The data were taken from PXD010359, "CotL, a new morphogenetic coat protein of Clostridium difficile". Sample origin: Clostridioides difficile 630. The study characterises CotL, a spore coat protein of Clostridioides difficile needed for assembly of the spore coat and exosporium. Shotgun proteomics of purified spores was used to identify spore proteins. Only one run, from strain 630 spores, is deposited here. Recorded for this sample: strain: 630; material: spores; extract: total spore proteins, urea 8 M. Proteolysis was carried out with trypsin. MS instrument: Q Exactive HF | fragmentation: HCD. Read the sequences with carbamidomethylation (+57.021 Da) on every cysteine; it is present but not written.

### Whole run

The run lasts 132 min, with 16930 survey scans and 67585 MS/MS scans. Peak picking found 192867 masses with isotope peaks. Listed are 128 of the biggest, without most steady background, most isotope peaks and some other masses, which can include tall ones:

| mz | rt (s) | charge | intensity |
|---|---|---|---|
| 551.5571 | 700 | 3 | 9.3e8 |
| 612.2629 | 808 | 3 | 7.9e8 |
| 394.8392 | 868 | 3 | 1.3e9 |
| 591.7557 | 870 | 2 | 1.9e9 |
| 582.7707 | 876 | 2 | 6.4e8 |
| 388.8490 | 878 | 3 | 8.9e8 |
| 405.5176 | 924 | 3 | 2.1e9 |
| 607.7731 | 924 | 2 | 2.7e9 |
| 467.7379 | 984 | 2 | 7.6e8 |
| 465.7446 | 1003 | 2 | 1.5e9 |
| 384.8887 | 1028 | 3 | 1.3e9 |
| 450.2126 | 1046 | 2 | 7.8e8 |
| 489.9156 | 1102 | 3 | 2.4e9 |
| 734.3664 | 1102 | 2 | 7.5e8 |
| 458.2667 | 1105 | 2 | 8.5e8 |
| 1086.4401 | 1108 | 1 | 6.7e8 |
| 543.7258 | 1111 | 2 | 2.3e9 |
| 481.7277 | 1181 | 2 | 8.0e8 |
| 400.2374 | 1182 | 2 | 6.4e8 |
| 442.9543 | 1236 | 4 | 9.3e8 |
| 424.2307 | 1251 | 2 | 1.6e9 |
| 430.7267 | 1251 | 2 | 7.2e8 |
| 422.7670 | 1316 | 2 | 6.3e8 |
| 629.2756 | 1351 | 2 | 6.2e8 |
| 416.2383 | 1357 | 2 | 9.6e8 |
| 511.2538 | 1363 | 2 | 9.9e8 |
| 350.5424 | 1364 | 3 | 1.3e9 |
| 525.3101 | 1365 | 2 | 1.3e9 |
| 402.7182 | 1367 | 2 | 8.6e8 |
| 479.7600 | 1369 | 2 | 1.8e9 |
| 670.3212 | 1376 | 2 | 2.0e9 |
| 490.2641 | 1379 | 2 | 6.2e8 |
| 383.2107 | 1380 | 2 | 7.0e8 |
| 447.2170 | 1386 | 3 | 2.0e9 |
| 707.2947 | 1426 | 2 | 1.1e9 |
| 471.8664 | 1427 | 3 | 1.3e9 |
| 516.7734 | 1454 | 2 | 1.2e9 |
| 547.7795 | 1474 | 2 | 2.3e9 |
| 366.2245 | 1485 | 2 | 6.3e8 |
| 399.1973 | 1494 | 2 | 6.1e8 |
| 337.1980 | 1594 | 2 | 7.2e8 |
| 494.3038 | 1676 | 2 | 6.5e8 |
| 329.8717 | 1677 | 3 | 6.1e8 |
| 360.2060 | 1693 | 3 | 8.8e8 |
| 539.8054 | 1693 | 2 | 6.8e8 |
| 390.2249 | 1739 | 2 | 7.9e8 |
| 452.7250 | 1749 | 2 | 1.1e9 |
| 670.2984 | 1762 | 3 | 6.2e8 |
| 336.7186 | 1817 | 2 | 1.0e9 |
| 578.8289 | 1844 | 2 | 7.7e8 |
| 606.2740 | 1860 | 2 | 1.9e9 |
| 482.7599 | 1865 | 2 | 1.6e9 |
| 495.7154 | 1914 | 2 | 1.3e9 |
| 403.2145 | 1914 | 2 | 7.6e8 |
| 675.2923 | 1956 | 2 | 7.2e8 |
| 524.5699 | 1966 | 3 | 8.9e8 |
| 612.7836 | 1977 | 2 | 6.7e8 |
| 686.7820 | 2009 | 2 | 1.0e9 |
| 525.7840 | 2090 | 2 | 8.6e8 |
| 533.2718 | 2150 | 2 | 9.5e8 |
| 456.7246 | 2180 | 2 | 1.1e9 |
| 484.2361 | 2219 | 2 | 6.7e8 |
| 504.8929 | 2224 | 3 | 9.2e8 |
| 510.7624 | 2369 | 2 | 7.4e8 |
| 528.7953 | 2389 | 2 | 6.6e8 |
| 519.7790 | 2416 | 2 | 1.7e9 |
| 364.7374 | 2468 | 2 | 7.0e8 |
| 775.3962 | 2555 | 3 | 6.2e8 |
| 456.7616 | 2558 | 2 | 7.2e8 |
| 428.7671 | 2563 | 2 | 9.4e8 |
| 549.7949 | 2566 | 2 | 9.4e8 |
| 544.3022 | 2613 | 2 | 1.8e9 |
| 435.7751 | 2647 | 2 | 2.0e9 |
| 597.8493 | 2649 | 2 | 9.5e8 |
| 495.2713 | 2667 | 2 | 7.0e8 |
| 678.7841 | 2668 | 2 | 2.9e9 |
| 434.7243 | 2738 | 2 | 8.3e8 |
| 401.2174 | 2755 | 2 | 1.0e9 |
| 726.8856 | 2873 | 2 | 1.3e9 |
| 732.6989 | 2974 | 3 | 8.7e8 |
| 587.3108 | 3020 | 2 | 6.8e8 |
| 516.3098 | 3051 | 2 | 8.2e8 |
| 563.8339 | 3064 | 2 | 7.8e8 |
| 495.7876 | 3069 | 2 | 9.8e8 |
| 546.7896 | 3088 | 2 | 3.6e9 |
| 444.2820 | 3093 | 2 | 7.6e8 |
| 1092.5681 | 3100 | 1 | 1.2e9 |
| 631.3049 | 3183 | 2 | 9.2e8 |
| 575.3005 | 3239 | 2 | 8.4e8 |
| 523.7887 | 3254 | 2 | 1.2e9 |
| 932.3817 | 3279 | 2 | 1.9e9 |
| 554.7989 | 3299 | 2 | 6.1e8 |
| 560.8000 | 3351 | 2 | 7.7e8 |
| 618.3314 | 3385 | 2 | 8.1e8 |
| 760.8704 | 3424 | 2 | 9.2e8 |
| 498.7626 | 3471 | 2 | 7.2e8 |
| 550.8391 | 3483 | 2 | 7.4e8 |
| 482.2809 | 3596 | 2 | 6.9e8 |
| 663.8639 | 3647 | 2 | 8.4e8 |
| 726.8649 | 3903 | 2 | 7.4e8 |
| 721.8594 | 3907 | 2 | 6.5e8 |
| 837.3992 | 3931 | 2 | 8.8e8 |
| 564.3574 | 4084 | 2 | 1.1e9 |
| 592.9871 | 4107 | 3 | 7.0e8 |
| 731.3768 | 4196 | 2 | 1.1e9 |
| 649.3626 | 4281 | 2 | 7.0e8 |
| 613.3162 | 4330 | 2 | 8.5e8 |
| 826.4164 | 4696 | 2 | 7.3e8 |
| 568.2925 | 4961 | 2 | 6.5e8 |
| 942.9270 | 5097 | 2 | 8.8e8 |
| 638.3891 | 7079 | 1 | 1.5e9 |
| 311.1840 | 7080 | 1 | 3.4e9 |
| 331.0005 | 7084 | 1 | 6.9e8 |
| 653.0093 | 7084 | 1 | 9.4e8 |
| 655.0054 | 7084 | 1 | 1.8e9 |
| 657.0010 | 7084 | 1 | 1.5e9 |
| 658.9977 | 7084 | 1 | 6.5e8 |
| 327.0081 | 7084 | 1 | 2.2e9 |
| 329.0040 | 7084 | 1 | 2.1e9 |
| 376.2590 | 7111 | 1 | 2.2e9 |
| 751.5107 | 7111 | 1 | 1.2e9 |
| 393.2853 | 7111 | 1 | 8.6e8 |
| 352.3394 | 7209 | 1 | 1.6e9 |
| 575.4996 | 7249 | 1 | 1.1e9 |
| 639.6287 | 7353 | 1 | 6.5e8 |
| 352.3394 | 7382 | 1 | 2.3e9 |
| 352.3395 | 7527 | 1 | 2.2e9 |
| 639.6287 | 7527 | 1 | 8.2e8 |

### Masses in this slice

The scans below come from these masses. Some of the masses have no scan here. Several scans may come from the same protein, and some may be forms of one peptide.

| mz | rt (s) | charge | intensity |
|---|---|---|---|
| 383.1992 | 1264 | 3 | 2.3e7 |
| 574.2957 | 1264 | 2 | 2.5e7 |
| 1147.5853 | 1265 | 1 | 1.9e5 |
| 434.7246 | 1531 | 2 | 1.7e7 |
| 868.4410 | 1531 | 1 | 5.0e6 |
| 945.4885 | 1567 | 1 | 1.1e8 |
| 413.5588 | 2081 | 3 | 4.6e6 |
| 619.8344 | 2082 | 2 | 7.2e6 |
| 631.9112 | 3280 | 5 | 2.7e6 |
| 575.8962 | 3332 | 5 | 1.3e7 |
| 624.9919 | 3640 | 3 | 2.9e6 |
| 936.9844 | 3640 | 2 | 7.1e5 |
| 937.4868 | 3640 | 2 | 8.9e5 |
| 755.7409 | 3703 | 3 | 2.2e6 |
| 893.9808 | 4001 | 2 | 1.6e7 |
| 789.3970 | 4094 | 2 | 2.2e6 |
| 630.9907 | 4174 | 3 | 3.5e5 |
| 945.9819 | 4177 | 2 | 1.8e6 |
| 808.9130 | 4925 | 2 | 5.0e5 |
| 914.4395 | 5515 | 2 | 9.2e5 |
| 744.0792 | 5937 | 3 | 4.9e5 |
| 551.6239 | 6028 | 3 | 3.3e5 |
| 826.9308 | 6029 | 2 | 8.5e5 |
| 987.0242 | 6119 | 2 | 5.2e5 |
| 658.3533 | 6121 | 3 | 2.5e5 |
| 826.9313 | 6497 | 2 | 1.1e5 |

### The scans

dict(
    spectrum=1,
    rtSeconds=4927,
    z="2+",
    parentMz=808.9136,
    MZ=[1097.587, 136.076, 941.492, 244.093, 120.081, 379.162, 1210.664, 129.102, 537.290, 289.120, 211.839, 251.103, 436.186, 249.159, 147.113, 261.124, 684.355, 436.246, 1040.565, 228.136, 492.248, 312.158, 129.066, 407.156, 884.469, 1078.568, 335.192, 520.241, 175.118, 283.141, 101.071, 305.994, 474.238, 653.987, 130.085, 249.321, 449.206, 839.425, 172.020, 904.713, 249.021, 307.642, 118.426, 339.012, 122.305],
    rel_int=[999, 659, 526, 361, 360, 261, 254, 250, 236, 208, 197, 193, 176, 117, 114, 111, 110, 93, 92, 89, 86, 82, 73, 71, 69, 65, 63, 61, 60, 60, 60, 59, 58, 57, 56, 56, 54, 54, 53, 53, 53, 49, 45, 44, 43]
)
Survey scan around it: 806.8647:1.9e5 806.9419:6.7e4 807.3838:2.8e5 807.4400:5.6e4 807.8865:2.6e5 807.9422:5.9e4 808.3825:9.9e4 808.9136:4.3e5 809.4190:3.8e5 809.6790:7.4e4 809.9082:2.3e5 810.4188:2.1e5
Hits:
- GADYLGVGSIFTTSTK, probability 0.99
From: Thiamine-phosphate synthase (thiE, Q186F8)
Peak labels: 1097.587 -> y(11), 136.076 -> immonium Y, 941.492 -> y(9), 244.093 -> b(3), 120.081 -> immonium F, 379.162 -> a(4), 1210.664 -> y(12), 129.102 -> y(1)-H2O, 537.290 -> y(5), 147.113 -> y(1), 684.355 -> y(6), 436.246 -> y(4), 1040.565 -> y(10), 492.248 -> a(5), 129.066 -> b(2), 407.156 -> b(4), 884.469 -> y(8), 335.192 -> y(3), 520.241 -> b(5), 101.071 -> a(2), 130.085 -> y(1)-NH3, 449.206 -> DYLG internal

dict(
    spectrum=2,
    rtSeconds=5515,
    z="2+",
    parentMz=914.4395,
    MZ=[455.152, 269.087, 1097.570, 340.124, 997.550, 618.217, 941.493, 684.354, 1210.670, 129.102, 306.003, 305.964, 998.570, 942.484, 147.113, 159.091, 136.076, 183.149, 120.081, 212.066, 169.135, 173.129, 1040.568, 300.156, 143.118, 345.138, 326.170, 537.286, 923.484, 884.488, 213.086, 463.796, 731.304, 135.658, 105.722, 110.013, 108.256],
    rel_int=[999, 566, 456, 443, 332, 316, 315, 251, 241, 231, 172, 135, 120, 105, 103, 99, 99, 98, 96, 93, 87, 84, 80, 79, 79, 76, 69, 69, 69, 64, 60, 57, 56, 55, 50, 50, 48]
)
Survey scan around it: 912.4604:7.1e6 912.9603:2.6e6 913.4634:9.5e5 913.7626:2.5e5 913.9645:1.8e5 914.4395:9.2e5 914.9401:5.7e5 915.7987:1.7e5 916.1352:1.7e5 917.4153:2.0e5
Relative to scan 1, this peptide measures about 211.05 Da heavier. Shared peaks include scan 1's y(1), y(5), y(6), y(8), y(9), y(10), y(11) and y(12). Moved by the same mass: scan 1's b(2) to 340.124 (b(4) here), b(3) to 455.152 (b(5) here), b(4) to 618.217 (b(6) here), b(5) to 731.304 (b(7) here).
Hits:
- ND(-18.01)GADYLGVGSIFTTSTK, probability 0.85
- another sequence or form, probability 0.15
From: Thiamine-phosphate synthase (thiE, Q186F8)
Peak labels: 455.152 -> b(5), 269.087 -> b(3), 1097.570 -> y(11), 340.124 -> b(4), 618.217 -> b(6), 941.493 -> y(9), 684.354 -> y(6), 1210.670 -> y(12), 129.102 -> y(1)-H2O, 147.113 -> y(1), 136.076 -> immonium Y, 120.081 -> immonium F, 212.066 -> b(2), 1040.568 -> y(10), 537.286 -> y(5), 923.484 -> y(9)-H2O, 884.488 -> y(8), 731.304 -> b(7)

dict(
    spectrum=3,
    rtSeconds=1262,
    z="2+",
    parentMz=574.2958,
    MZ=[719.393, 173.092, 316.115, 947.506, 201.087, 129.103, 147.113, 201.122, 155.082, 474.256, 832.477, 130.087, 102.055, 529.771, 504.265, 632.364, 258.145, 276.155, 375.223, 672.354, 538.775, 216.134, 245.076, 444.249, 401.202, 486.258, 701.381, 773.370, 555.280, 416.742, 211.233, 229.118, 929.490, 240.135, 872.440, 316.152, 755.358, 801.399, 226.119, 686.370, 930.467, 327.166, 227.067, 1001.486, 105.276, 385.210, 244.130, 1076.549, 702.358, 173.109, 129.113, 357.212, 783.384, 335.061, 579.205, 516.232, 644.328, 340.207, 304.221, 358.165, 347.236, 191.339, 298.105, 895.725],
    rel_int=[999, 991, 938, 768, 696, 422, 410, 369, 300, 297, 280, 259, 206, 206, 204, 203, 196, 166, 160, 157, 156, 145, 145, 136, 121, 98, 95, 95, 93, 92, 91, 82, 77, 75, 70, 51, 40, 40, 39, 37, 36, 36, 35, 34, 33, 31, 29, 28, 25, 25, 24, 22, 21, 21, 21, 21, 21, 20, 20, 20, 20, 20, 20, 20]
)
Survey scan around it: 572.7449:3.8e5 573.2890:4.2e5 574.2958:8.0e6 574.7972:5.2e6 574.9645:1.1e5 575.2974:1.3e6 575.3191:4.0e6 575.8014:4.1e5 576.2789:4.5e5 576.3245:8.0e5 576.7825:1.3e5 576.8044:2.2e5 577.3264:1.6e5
Hits:
- AEDISKEVEK, probability 0.99
From: Thiamine-phosphate synthase (thiE, Q186F8)
Peak labels: 719.393 -> y(6), 173.092 -> a(2), 316.115 -> b(3), 947.506 -> y(8), 201.087 -> b(2), 129.103 -> y(1)-H2O, 147.113 -> y(1), 201.122 -> IS internal, 474.256 -> y(8)++, 832.477 -> y(7), 130.087 -> y(1)-NH3, 102.055 -> immonium E, 529.771 -> y(9)-H2O++, 504.265 -> y(4), 632.364 -> y(5), 258.145 -> y(2)-H2O, 276.155 -> y(2), 375.223 -> y(3), 538.775 -> y(9)++, 216.134 -> SK internal, 245.076 -> ED internal, 444.249 -> DISK internal, 486.258 -> y(4)-H2O, 701.381 -> y(6)-H2O, 773.370 -> b(7), 416.742 -> y(7)++, 229.118 -> DI internal, 929.490 -> y(8)-H2O, 872.440 -> b(8), 316.152 -> DIS internal, 755.358 -> b(7)-H2O, 930.467 -> y(8)-NH3, 227.067 -> ED-H2O internal, 1001.486 -> b(9), 1076.549 -> y(9), 702.358 -> y(6)-NH3, 357.212 -> y(3)-H2O, 516.232 -> b(5), 644.328 -> b(6), 298.105 -> b(3)-H2O

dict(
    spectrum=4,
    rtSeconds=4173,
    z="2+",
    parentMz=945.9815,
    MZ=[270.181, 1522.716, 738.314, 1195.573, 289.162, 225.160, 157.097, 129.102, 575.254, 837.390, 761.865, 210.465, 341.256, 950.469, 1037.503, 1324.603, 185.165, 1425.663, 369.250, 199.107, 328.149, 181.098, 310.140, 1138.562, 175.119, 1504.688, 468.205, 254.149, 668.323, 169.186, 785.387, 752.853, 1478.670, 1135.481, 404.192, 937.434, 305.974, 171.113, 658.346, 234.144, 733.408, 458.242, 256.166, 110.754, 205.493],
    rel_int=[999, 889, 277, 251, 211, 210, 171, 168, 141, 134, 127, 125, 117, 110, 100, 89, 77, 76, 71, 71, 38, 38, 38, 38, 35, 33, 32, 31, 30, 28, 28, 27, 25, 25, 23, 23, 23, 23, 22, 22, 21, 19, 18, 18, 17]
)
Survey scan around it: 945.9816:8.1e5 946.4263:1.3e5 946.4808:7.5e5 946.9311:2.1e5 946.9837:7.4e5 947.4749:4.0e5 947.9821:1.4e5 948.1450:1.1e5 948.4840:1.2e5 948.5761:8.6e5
Hits:
- GVLVPTEGTSLVYGNDNR, probability 0.99
From: Membrane protein (CD630_20560, Q188C6)
Peak labels: 270.181 -> b(3), 1522.716 -> y(14), 738.314 -> y(6), 1195.573 -> y(11), 289.162 -> y(2), 157.097 -> b(2), 129.102 -> a(2), 575.254 -> y(5), 837.390 -> y(7), 761.865 -> y(14)++, 341.256 -> a(4), 950.469 -> y(8), 1037.503 -> y(9), 1324.603 -> y(12), 1425.663 -> y(13), 369.250 -> b(4), 199.107 -> PT internal, 328.149 -> PTE internal, 181.098 -> PT-H2O internal, 310.140 -> PTE-H2O internal, 1138.562 -> y(10), 175.119 -> y(1), 752.853 -> y(14)-H2O++, 404.192 -> y(3), 171.113 -> PT-CO internal

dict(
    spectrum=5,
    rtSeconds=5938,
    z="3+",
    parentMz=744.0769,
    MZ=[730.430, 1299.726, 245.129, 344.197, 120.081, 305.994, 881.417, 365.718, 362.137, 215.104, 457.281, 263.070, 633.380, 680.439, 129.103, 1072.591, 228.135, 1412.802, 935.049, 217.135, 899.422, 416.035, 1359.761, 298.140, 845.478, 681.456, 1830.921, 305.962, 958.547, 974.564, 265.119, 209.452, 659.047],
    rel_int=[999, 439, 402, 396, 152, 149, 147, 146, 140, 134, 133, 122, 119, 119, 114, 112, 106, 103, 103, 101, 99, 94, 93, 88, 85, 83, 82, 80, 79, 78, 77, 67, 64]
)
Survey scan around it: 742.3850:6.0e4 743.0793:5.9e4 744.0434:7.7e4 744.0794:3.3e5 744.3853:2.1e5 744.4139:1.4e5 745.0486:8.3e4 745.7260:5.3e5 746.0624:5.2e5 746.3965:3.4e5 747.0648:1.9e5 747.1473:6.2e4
Hits:
- VDM(+15.99)PFVLIGGINLDNIDKLK, probability 0.90
From: Thiamine-phosphate synthase (thiE, Q186F8)
Peak labels: 1299.726 -> y(12), 344.197 -> PFV internal, 120.081 -> immonium F, 362.137 -> b(3), 215.104 -> b(2), 457.281 -> PFVL internal, 129.103 -> y(1)-H2O, 1072.591 -> y(9), 228.135 -> IGG internal, 1412.802 -> y(13), 935.049 -> y(17)++, 298.140 -> b(3)-CH4SO, 845.478 -> y(7), 958.547 -> y(8)

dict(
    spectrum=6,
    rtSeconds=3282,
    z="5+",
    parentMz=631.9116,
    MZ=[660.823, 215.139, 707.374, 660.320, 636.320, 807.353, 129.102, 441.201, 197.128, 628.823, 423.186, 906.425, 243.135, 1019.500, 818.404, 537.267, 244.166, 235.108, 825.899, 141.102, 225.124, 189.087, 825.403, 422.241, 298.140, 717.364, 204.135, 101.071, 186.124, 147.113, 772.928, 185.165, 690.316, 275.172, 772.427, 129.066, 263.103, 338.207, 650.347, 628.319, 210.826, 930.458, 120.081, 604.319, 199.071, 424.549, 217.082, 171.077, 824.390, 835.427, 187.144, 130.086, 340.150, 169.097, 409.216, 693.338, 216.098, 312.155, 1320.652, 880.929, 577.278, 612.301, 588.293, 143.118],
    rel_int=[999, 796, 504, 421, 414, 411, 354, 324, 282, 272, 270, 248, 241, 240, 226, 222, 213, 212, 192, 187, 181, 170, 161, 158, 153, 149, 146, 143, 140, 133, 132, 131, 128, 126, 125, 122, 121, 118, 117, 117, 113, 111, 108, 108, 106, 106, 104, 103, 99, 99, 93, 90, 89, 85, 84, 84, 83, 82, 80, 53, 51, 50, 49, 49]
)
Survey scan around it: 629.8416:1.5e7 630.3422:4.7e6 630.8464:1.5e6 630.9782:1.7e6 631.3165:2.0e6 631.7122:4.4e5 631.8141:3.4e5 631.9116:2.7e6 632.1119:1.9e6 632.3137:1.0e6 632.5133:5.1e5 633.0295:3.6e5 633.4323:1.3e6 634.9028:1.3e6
Hits:
- VTESKFTDDISPVSVNDIRLVDEDMAMK isolated at M+1, probability 0.25
- another sequence or form, probability 0.75
From: Membrane protein (CD630_20560, Q188C6), if the peptide is right
Peak labels: 660.823 -> b(12)++, 129.102 -> y(1)-H2O, 147.113 -> y(1), 120.081 -> immonium F, 130.086 -> y(1)-NH3, 312.155 -> b(3)-H2O, 1320.652 -> b(12), 612.301 -> b(11)++

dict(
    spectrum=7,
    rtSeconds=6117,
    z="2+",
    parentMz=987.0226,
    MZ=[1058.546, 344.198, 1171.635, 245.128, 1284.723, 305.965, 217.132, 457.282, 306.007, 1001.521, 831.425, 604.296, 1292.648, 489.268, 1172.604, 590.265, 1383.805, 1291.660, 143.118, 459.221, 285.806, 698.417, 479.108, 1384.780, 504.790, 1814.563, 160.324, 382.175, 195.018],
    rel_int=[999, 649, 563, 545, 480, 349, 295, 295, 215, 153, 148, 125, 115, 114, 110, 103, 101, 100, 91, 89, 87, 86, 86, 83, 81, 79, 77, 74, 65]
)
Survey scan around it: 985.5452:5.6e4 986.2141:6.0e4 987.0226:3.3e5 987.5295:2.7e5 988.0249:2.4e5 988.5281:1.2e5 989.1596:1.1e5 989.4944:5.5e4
Hits:
- VDMPFVLIGGINLDNIDK, probability 0.90
From: Thiamine-phosphate synthase (thiE, Q186F8)
Peak labels: 1058.546 -> y(10), 344.198 -> PFV internal, 1171.635 -> y(11), 245.128 -> PF internal, 1284.723 -> y(12), 217.132 -> PF-CO internal, 457.282 -> PFVL internal, 1001.521 -> y(9), 831.425 -> y(7), 604.296 -> y(5), 489.268 -> y(4), 590.265 -> b(5), 1383.805 -> y(13)

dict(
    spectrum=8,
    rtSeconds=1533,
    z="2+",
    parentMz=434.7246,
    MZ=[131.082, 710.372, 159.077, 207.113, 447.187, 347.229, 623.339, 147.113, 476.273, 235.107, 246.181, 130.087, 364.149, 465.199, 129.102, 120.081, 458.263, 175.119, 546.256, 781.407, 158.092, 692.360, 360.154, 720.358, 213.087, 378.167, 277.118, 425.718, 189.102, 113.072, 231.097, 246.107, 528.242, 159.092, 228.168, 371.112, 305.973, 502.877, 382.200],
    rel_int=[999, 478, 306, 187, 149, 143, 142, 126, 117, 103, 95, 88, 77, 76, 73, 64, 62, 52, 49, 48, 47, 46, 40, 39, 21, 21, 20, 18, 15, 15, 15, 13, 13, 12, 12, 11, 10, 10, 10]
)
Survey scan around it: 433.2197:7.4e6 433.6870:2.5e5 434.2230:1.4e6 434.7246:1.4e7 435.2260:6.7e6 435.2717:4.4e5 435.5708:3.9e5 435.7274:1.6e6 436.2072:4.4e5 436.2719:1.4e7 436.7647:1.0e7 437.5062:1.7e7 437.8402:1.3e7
Hits:
- SASFETVK, probability 0.99
From: Thiamine-phosphate synthase (thiE, Q186F8)
Peak labels: 131.082 -> a(2), 710.372 -> y(6), 159.077 -> b(2), 207.113 -> SF-CO internal, 347.229 -> y(3), 623.339 -> y(5), 147.113 -> y(1), 476.273 -> y(4), 235.107 -> SF internal, 246.181 -> y(2), 130.087 -> y(1)-NH3, 364.149 -> SFE internal, 465.199 -> SFET internal, 129.102 -> y(1)-H2O, 120.081 -> immonium F, 458.263 -> y(4)-H2O, 781.407 -> y(7), 692.360 -> y(6)-H2O, 360.154 -> FET-H2O internal, 213.087 -> ET-H2O internal, 378.167 -> FET internal, 277.118 -> FE internal, 425.718 -> precursor-H2O++, 231.097 -> ET internal, 246.107 -> b(3), 382.200 -> y(7)-H2O++

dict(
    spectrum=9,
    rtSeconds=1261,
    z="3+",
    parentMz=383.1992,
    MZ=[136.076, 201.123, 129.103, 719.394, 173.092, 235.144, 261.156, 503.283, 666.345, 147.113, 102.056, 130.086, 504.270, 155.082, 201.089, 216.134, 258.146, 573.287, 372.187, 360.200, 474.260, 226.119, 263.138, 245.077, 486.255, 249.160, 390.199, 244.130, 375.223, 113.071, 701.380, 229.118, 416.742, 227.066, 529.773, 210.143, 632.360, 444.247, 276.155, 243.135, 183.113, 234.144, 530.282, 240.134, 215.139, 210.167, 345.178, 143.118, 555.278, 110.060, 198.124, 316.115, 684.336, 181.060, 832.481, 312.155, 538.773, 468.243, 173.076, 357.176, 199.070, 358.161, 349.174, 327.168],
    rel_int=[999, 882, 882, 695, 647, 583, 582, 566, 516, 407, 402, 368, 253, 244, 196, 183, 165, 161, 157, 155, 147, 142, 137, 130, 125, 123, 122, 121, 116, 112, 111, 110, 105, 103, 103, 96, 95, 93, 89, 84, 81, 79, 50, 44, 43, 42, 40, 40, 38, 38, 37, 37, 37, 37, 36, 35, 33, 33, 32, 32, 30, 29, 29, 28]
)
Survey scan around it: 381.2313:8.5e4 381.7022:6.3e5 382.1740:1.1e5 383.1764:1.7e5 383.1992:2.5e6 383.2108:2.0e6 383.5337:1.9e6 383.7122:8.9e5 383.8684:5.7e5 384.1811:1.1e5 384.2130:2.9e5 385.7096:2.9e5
Same neutral mass as scan 3, at another charge and at about the same time. Shared peaks include scan 3's y(3), y(4), y(5), y(6), y(7), y(7)++, y(8)++ and y(9)++.
Hits:
- AEDISKEVEK, probability 0.99
From: Thiamine-phosphate synthase (thiE, Q186F8)
Peak labels: 129.103 -> y(1)-H2O, 719.394 -> y(6), 173.092 -> a(2), 147.113 -> y(1), 102.056 -> immonium E, 130.086 -> y(1)-NH3, 504.270 -> y(4), 201.089 -> b(2), 258.146 -> y(2)-H2O, 360.200 -> y(6)++, 474.260 -> y(8)++, 486.255 -> y(4)-H2O, 375.223 -> y(3), 701.380 -> y(6)-H2O, 416.742 -> y(7)++, 529.773 -> y(9)-H2O++, 632.360 -> y(5), 444.247 -> DISK internal, 276.155 -> y(2), 345.178 -> SKE internal, 316.115 -> b(3), 832.481 -> y(7), 538.773 -> y(9)++, 358.161 -> EDI internal, 327.168 -> SKE-H2O internal

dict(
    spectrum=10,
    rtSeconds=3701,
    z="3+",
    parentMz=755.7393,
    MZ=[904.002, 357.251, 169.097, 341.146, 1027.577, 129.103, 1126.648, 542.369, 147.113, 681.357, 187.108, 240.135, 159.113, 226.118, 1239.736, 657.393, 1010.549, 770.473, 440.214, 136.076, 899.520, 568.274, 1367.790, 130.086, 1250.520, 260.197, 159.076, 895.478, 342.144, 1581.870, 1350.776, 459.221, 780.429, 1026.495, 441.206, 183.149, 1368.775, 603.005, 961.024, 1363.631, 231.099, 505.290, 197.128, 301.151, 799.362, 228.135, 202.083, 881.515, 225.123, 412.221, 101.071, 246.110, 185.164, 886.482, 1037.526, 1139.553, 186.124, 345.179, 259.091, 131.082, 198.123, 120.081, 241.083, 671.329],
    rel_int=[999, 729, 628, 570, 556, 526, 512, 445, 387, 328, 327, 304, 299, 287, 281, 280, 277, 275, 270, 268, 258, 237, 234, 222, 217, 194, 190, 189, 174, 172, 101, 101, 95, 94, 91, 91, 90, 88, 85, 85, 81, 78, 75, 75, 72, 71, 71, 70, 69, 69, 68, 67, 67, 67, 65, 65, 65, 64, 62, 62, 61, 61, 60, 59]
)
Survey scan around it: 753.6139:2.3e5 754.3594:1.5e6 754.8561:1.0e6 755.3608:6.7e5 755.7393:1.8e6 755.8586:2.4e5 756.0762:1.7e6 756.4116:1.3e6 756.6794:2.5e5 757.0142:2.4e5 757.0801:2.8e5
Hits:
- VSASNPQDVQLVQEIDGKPIK, probability 0.99
From: Membrane protein (CD630_20560, Q188C6)
Peak labels: 904.002 -> y(16)++, 357.251 -> y(3), 169.097 -> b(2)-H2O, 341.146 -> PQD internal, 1027.577 -> y(9), 129.103 -> y(1)-H2O, 1126.648 -> y(10), 542.369 -> y(5), 147.113 -> y(1), 681.357 -> PQDVQL internal, 187.108 -> b(2), 240.135 -> b(3)-H2O, 159.113 -> a(2), 226.118 -> PQ internal, 1239.736 -> y(11), 657.393 -> y(6), 1010.549 -> y(9)-NH3, 770.473 -> y(7), 440.214 -> PQDV internal, 899.520 -> y(8), 568.274 -> PQDVQ internal, 1367.790 -> y(12), 130.086 -> y(1)-NH3, 260.197 -> y(2), 159.076 -> SA internal, 895.478 -> y(16)-NH3++, 1581.870 -> y(14), 1350.776 -> y(12)-NH3, 459.221 -> b(5), 1026.495 -> b(10), 441.206 -> b(5)-H2O, 961.024 -> y(17)++, 505.290 -> y(9)-H2O++, 301.151 -> DGK internal, 799.362 -> b(8), 228.135 -> VQ internal, 202.083 -> SN internal, 881.515 -> y(8)-H2O, 101.071 -> immonium Q, 246.110 -> SAS internal, 186.124 -> GK internal, 345.179 -> b(4), 131.082 -> SA-CO internal, 198.123 -> PQ-CO internal

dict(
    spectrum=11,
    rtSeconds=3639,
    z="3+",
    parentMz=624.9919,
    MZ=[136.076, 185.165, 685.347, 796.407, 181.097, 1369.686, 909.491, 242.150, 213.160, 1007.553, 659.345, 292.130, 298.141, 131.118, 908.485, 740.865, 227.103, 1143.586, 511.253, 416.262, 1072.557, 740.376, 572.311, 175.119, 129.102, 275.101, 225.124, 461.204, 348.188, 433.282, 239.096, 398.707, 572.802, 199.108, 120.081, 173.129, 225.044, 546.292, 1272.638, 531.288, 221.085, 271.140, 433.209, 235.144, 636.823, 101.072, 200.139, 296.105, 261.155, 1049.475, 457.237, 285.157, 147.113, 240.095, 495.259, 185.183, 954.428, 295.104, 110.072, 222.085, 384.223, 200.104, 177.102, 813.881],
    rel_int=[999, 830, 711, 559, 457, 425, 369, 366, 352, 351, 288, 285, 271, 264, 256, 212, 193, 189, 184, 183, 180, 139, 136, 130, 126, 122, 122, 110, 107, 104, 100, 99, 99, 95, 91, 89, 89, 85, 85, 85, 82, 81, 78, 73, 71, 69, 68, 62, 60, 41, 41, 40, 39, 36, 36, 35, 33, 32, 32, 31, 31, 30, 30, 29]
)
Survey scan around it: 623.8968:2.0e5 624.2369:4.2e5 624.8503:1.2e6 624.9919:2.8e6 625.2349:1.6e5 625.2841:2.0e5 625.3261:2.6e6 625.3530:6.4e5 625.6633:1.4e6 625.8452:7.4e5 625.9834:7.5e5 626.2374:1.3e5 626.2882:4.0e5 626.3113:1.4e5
Hits:
- IVYQPEAYLHQDLQR, probability 0.99
From: Membrane protein (CD630_20560, Q188C6)
Peak labels: 136.076 -> immonium Y, 185.165 -> a(2), 685.347 -> y(11)++, 796.407 -> y(6), 1369.686 -> y(11), 909.491 -> y(7), 213.160 -> b(2), 659.345 -> y(5), 292.130 -> YQ internal, 298.141 -> PEA internal, 740.865 -> y(12)-NH3++, 227.103 -> PE internal, 1143.586 -> y(9), 416.262 -> y(3), 1072.557 -> y(8), 740.376 -> y(12)-H2O++, 175.119 -> y(1), 461.204 -> PEAY internal, 398.707 -> y(6)++, 199.108 -> PE-CO internal, 1272.638 -> y(10), 531.288 -> y(4), 636.823 -> y(10)++, 101.072 -> immonium Q, 110.072 -> immonium H
Likely co-fragmented peptide: LQVGNLIYSNK (2+), giving 147.113 -> y(1), 242.150 -> b(2), 261.155 -> y(2), 348.188 -> y(3), 511.253 -> y(4), 908.485 -> y(8), 1007.553 -> y(9)

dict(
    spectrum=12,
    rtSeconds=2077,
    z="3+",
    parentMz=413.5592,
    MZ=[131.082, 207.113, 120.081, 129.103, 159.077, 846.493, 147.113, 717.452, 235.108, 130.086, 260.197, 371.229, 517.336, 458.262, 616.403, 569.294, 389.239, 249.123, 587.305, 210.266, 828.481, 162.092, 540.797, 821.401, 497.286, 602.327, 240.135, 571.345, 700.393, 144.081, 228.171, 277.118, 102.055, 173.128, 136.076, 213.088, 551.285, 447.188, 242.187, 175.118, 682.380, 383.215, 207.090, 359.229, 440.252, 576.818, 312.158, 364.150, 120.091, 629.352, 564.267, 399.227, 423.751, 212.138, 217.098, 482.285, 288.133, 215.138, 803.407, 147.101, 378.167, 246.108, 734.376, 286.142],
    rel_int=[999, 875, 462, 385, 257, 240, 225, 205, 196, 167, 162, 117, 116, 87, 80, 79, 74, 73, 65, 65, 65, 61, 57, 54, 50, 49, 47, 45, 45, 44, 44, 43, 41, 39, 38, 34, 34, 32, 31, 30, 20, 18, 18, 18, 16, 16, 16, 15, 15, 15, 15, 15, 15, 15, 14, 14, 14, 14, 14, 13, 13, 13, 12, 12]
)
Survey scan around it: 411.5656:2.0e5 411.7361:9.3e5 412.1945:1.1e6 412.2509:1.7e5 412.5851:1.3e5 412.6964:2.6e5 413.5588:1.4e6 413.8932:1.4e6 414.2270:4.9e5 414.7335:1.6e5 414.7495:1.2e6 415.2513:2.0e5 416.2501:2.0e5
Relative to scan 8, this peptide measures about 370.22 Da heavier. The peaks in common include that scan's b(2), b(3) and y(1). Moved by the same mass: that scan's y(2) to 616.403 (y(5) here), y(3) to 717.452 (y(6) here), y(4) to 846.493 (y(7) here).
Hits:
- SASFETVKEIK, probability 0.99
From: Thiamine-phosphate synthase (thiE, Q186F8)
Peak labels: 131.082 -> a(2), 207.113 -> SF-CO internal, 120.081 -> immonium F, 129.103 -> y(1)-H2O, 159.077 -> b(2), 846.493 -> y(7), 147.113 -> y(1), 717.452 -> y(6), 235.108 -> SF internal, 130.086 -> y(1)-NH3, 260.197 -> y(2), 371.229 -> y(3)-H2O, 517.336 -> y(4), 458.262 -> ETVK internal, 616.403 -> y(5), 389.239 -> y(3), 249.123 -> FE-CO internal, 828.481 -> y(7)-H2O, 540.797 -> y(9)++, 497.286 -> y(8)++, 228.171 -> VK internal, 277.118 -> FE internal, 102.055 -> immonium E, 242.187 -> y(2)-H2O, 359.229 -> y(6)++, 364.150 -> SFE internal, 423.751 -> y(7)++, 217.098 -> SF-H2O internal, 378.167 -> FET internal, 246.108 -> b(3)

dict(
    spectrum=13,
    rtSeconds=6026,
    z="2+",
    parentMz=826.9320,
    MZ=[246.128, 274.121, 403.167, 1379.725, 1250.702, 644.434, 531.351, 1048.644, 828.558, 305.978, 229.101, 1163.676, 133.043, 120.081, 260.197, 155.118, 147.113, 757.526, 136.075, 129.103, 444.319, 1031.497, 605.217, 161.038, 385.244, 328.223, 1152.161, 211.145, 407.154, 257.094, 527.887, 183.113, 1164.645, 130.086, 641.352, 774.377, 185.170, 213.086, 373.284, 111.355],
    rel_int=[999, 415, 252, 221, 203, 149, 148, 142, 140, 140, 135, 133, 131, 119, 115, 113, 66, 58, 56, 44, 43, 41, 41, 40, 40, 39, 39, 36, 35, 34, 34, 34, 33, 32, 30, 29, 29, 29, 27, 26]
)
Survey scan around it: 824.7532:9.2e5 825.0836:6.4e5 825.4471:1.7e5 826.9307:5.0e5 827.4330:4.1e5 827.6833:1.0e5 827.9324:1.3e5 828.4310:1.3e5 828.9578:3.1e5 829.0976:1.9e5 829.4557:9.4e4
Hits:
- CLESDGYAIISAILK, probability 0.99
From: Thiamine-phosphate synthase (thiE, Q186F8)
Peak labels: 246.128 -> a(2), 274.121 -> b(2), 403.167 -> b(3), 1379.725 -> y(13), 1250.702 -> y(12), 644.434 -> y(6), 531.351 -> y(5), 1048.644 -> y(10), 828.558 -> y(8), 1163.676 -> y(11), 133.043 -> a(1), 260.197 -> y(2), 147.113 -> y(1), 757.526 -> y(7), 136.075 -> immonium Y, 129.103 -> y(1)-H2O, 444.319 -> y(4), 605.217 -> b(5), 385.244 -> AIIS internal, 407.154 -> DGYA internal, 130.086 -> y(1)-NH3, 373.284 -> y(3)

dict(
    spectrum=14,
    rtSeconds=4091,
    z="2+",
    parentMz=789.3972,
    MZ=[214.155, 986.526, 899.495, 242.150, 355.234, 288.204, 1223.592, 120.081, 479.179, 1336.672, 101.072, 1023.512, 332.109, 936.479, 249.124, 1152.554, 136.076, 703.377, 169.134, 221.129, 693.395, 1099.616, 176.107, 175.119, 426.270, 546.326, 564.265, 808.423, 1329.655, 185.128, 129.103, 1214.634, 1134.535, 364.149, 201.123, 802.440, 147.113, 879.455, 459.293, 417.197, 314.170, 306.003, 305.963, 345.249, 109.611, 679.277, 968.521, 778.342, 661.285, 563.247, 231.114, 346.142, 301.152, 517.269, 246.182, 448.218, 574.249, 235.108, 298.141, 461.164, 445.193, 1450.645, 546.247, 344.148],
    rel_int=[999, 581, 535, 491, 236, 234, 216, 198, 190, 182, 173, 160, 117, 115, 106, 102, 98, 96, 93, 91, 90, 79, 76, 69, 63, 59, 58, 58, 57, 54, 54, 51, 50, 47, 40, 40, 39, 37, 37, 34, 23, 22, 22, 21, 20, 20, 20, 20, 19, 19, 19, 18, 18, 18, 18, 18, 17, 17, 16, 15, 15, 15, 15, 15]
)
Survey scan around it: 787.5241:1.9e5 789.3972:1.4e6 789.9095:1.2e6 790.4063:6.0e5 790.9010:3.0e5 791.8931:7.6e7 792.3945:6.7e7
Hits:
- FTDDISPVSVNDIR, probability 0.99
From: Membrane protein (CD630_20560, Q188C6)
Peak labels: 986.526 -> y(9), 899.495 -> y(8), 288.204 -> y(2), 120.081 -> immonium F, 479.179 -> b(4), 332.109 -> TDD internal, 249.124 -> b(2), 703.377 -> y(6), 221.129 -> a(2), 1099.616 -> y(10), 175.119 -> y(1), 1329.655 -> y(12), 1214.634 -> y(11), 364.149 -> b(3), 802.440 -> y(7), 968.521 -> y(9)-H2O, 661.285 -> b(6)-H2O, 231.114 -> b(2)-H2O, 346.142 -> b(3)-H2O, 301.152 -> SVN internal, 517.269 -> y(4), 574.249 -> b(5)-H2O, 461.164 -> b(4)-H2O, 445.193 -> TDDI internal, 344.148 -> DDI internal

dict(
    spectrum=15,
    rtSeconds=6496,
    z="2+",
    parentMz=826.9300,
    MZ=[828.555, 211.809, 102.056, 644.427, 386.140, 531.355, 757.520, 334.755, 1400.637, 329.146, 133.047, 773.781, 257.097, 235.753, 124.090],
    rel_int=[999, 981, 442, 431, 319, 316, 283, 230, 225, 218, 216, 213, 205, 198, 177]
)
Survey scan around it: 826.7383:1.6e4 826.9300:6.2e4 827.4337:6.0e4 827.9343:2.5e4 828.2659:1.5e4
The same precursor as scan 13, but 8 min later. The peaks in common include that scan's y(5), y(6), y(7) and y(8).
Hits:
- CLESDGYAIISAILK, probability 0.90
From: Thiamine-phosphate synthase (thiE, Q186F8)
Peak labels: 828.555 -> y(8), 102.056 -> immonium E, 644.427 -> y(6), 531.355 -> y(5), 757.520 -> y(7)

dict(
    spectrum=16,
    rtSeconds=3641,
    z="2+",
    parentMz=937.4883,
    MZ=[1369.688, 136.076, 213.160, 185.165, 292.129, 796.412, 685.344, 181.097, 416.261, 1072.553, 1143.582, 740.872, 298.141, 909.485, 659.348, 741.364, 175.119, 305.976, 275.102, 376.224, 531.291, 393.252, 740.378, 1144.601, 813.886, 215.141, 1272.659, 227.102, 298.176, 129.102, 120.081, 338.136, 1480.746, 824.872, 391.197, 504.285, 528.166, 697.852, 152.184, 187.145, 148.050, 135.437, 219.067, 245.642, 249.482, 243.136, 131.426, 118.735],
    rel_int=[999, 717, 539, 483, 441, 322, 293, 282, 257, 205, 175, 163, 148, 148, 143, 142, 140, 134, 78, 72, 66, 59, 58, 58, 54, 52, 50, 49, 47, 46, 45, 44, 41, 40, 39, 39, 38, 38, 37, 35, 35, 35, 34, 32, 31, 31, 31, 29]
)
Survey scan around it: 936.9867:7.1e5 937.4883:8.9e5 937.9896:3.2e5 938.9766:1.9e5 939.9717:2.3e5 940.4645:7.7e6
Hits:
- IVYQPEAYLHQDLQR isolated at M+1, probability 0.99
From: Membrane protein (CD630_20560, Q188C6)
Peak labels: 1369.688 -> y(11), 136.076 -> immonium Y, 213.160 -> b(2), 185.165 -> a(2), 292.129 -> YQ internal, 796.412 -> y(6), 685.344 -> y(11)++, 416.261 -> y(3), 1072.553 -> y(8), 1143.582 -> y(9), 740.872 -> y(12)-NH3++, 298.141 -> PEA internal, 909.485 -> y(7), 659.348 -> y(5), 175.119 -> y(1), 376.224 -> b(3), 531.291 -> y(4), 740.378 -> y(12)-H2O++, 227.102 -> PE internal, 391.197 -> VYQ internal, 504.285 -> b(4)

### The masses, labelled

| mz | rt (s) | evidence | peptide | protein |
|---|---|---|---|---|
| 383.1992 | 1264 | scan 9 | AEDISKEVEK | thiE |
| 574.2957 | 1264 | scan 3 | AEDISKEVEK | thiE |
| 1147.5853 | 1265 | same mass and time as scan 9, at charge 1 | AEDISKEVEK | thiE |
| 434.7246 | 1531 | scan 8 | SASFETVK | thiE |
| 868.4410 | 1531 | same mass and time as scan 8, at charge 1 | SASFETVK | thiE |
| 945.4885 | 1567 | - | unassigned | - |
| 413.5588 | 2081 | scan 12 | SASFETVKEIK | thiE |
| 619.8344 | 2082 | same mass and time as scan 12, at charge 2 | SASFETVKEIK | thiE |
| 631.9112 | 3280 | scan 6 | VTESKFTDDISPVSVNDIRLVDEDMAMK isolated at M+1 (only a guess) | Membrane protein (Q188C6), if the peptide is right |
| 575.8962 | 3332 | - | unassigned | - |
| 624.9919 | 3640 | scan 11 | IVYQPEAYLHQDLQR | Membrane protein (Q188C6) |
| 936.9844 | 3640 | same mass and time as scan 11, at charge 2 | IVYQPEAYLHQDLQR | Membrane protein (Q188C6) |
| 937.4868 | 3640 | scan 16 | IVYQPEAYLHQDLQR isolated at M+1 | Membrane protein (Q188C6) |
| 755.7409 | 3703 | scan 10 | VSASNPQDVQLVQEIDGKPIK | Membrane protein (Q188C6) |
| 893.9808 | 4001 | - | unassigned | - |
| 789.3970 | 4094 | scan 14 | FTDDISPVSVNDIR | Membrane protein (Q188C6) |
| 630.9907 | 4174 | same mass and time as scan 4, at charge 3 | GVLVPTEGTSLVYGNDNR | Membrane protein (Q188C6) |
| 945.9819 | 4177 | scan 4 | GVLVPTEGTSLVYGNDNR | Membrane protein (Q188C6) |
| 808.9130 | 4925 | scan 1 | GADYLGVGSIFTTSTK | thiE |
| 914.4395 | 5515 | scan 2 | ND(-18.01)GADYLGVGSIFTTSTK | thiE |
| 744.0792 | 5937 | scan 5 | VDM(+15.99)PFVLIGGINLDNIDKLK | thiE |
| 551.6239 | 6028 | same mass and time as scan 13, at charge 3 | CLESDGYAIISAILK | thiE |
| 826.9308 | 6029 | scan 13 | CLESDGYAIISAILK | thiE |
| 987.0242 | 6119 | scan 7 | VDMPFVLIGGINLDNIDK | thiE |
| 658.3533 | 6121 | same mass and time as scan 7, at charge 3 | VDMPFVLIGGINLDNIDK | thiE |
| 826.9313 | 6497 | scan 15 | CLESDGYAIISAILK | thiE |

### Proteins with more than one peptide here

- Scans 1, 2, 3, 5, 7, 8, 9, 12, 13 and 15: 8 peptides of Thiamine-phosphate synthase (thiE, Q186F8). These scans cover residues 126-143, 148-158 and 161-205 of its 210 residues.
- Scans 4, 10, 11, 14 and 16: 4 peptides of Membrane protein (CD630_20560, Q188C6). These scans cover residues 104-117, 183-218 and 318-335 of its 566 residues. Scan 6 may belong here too.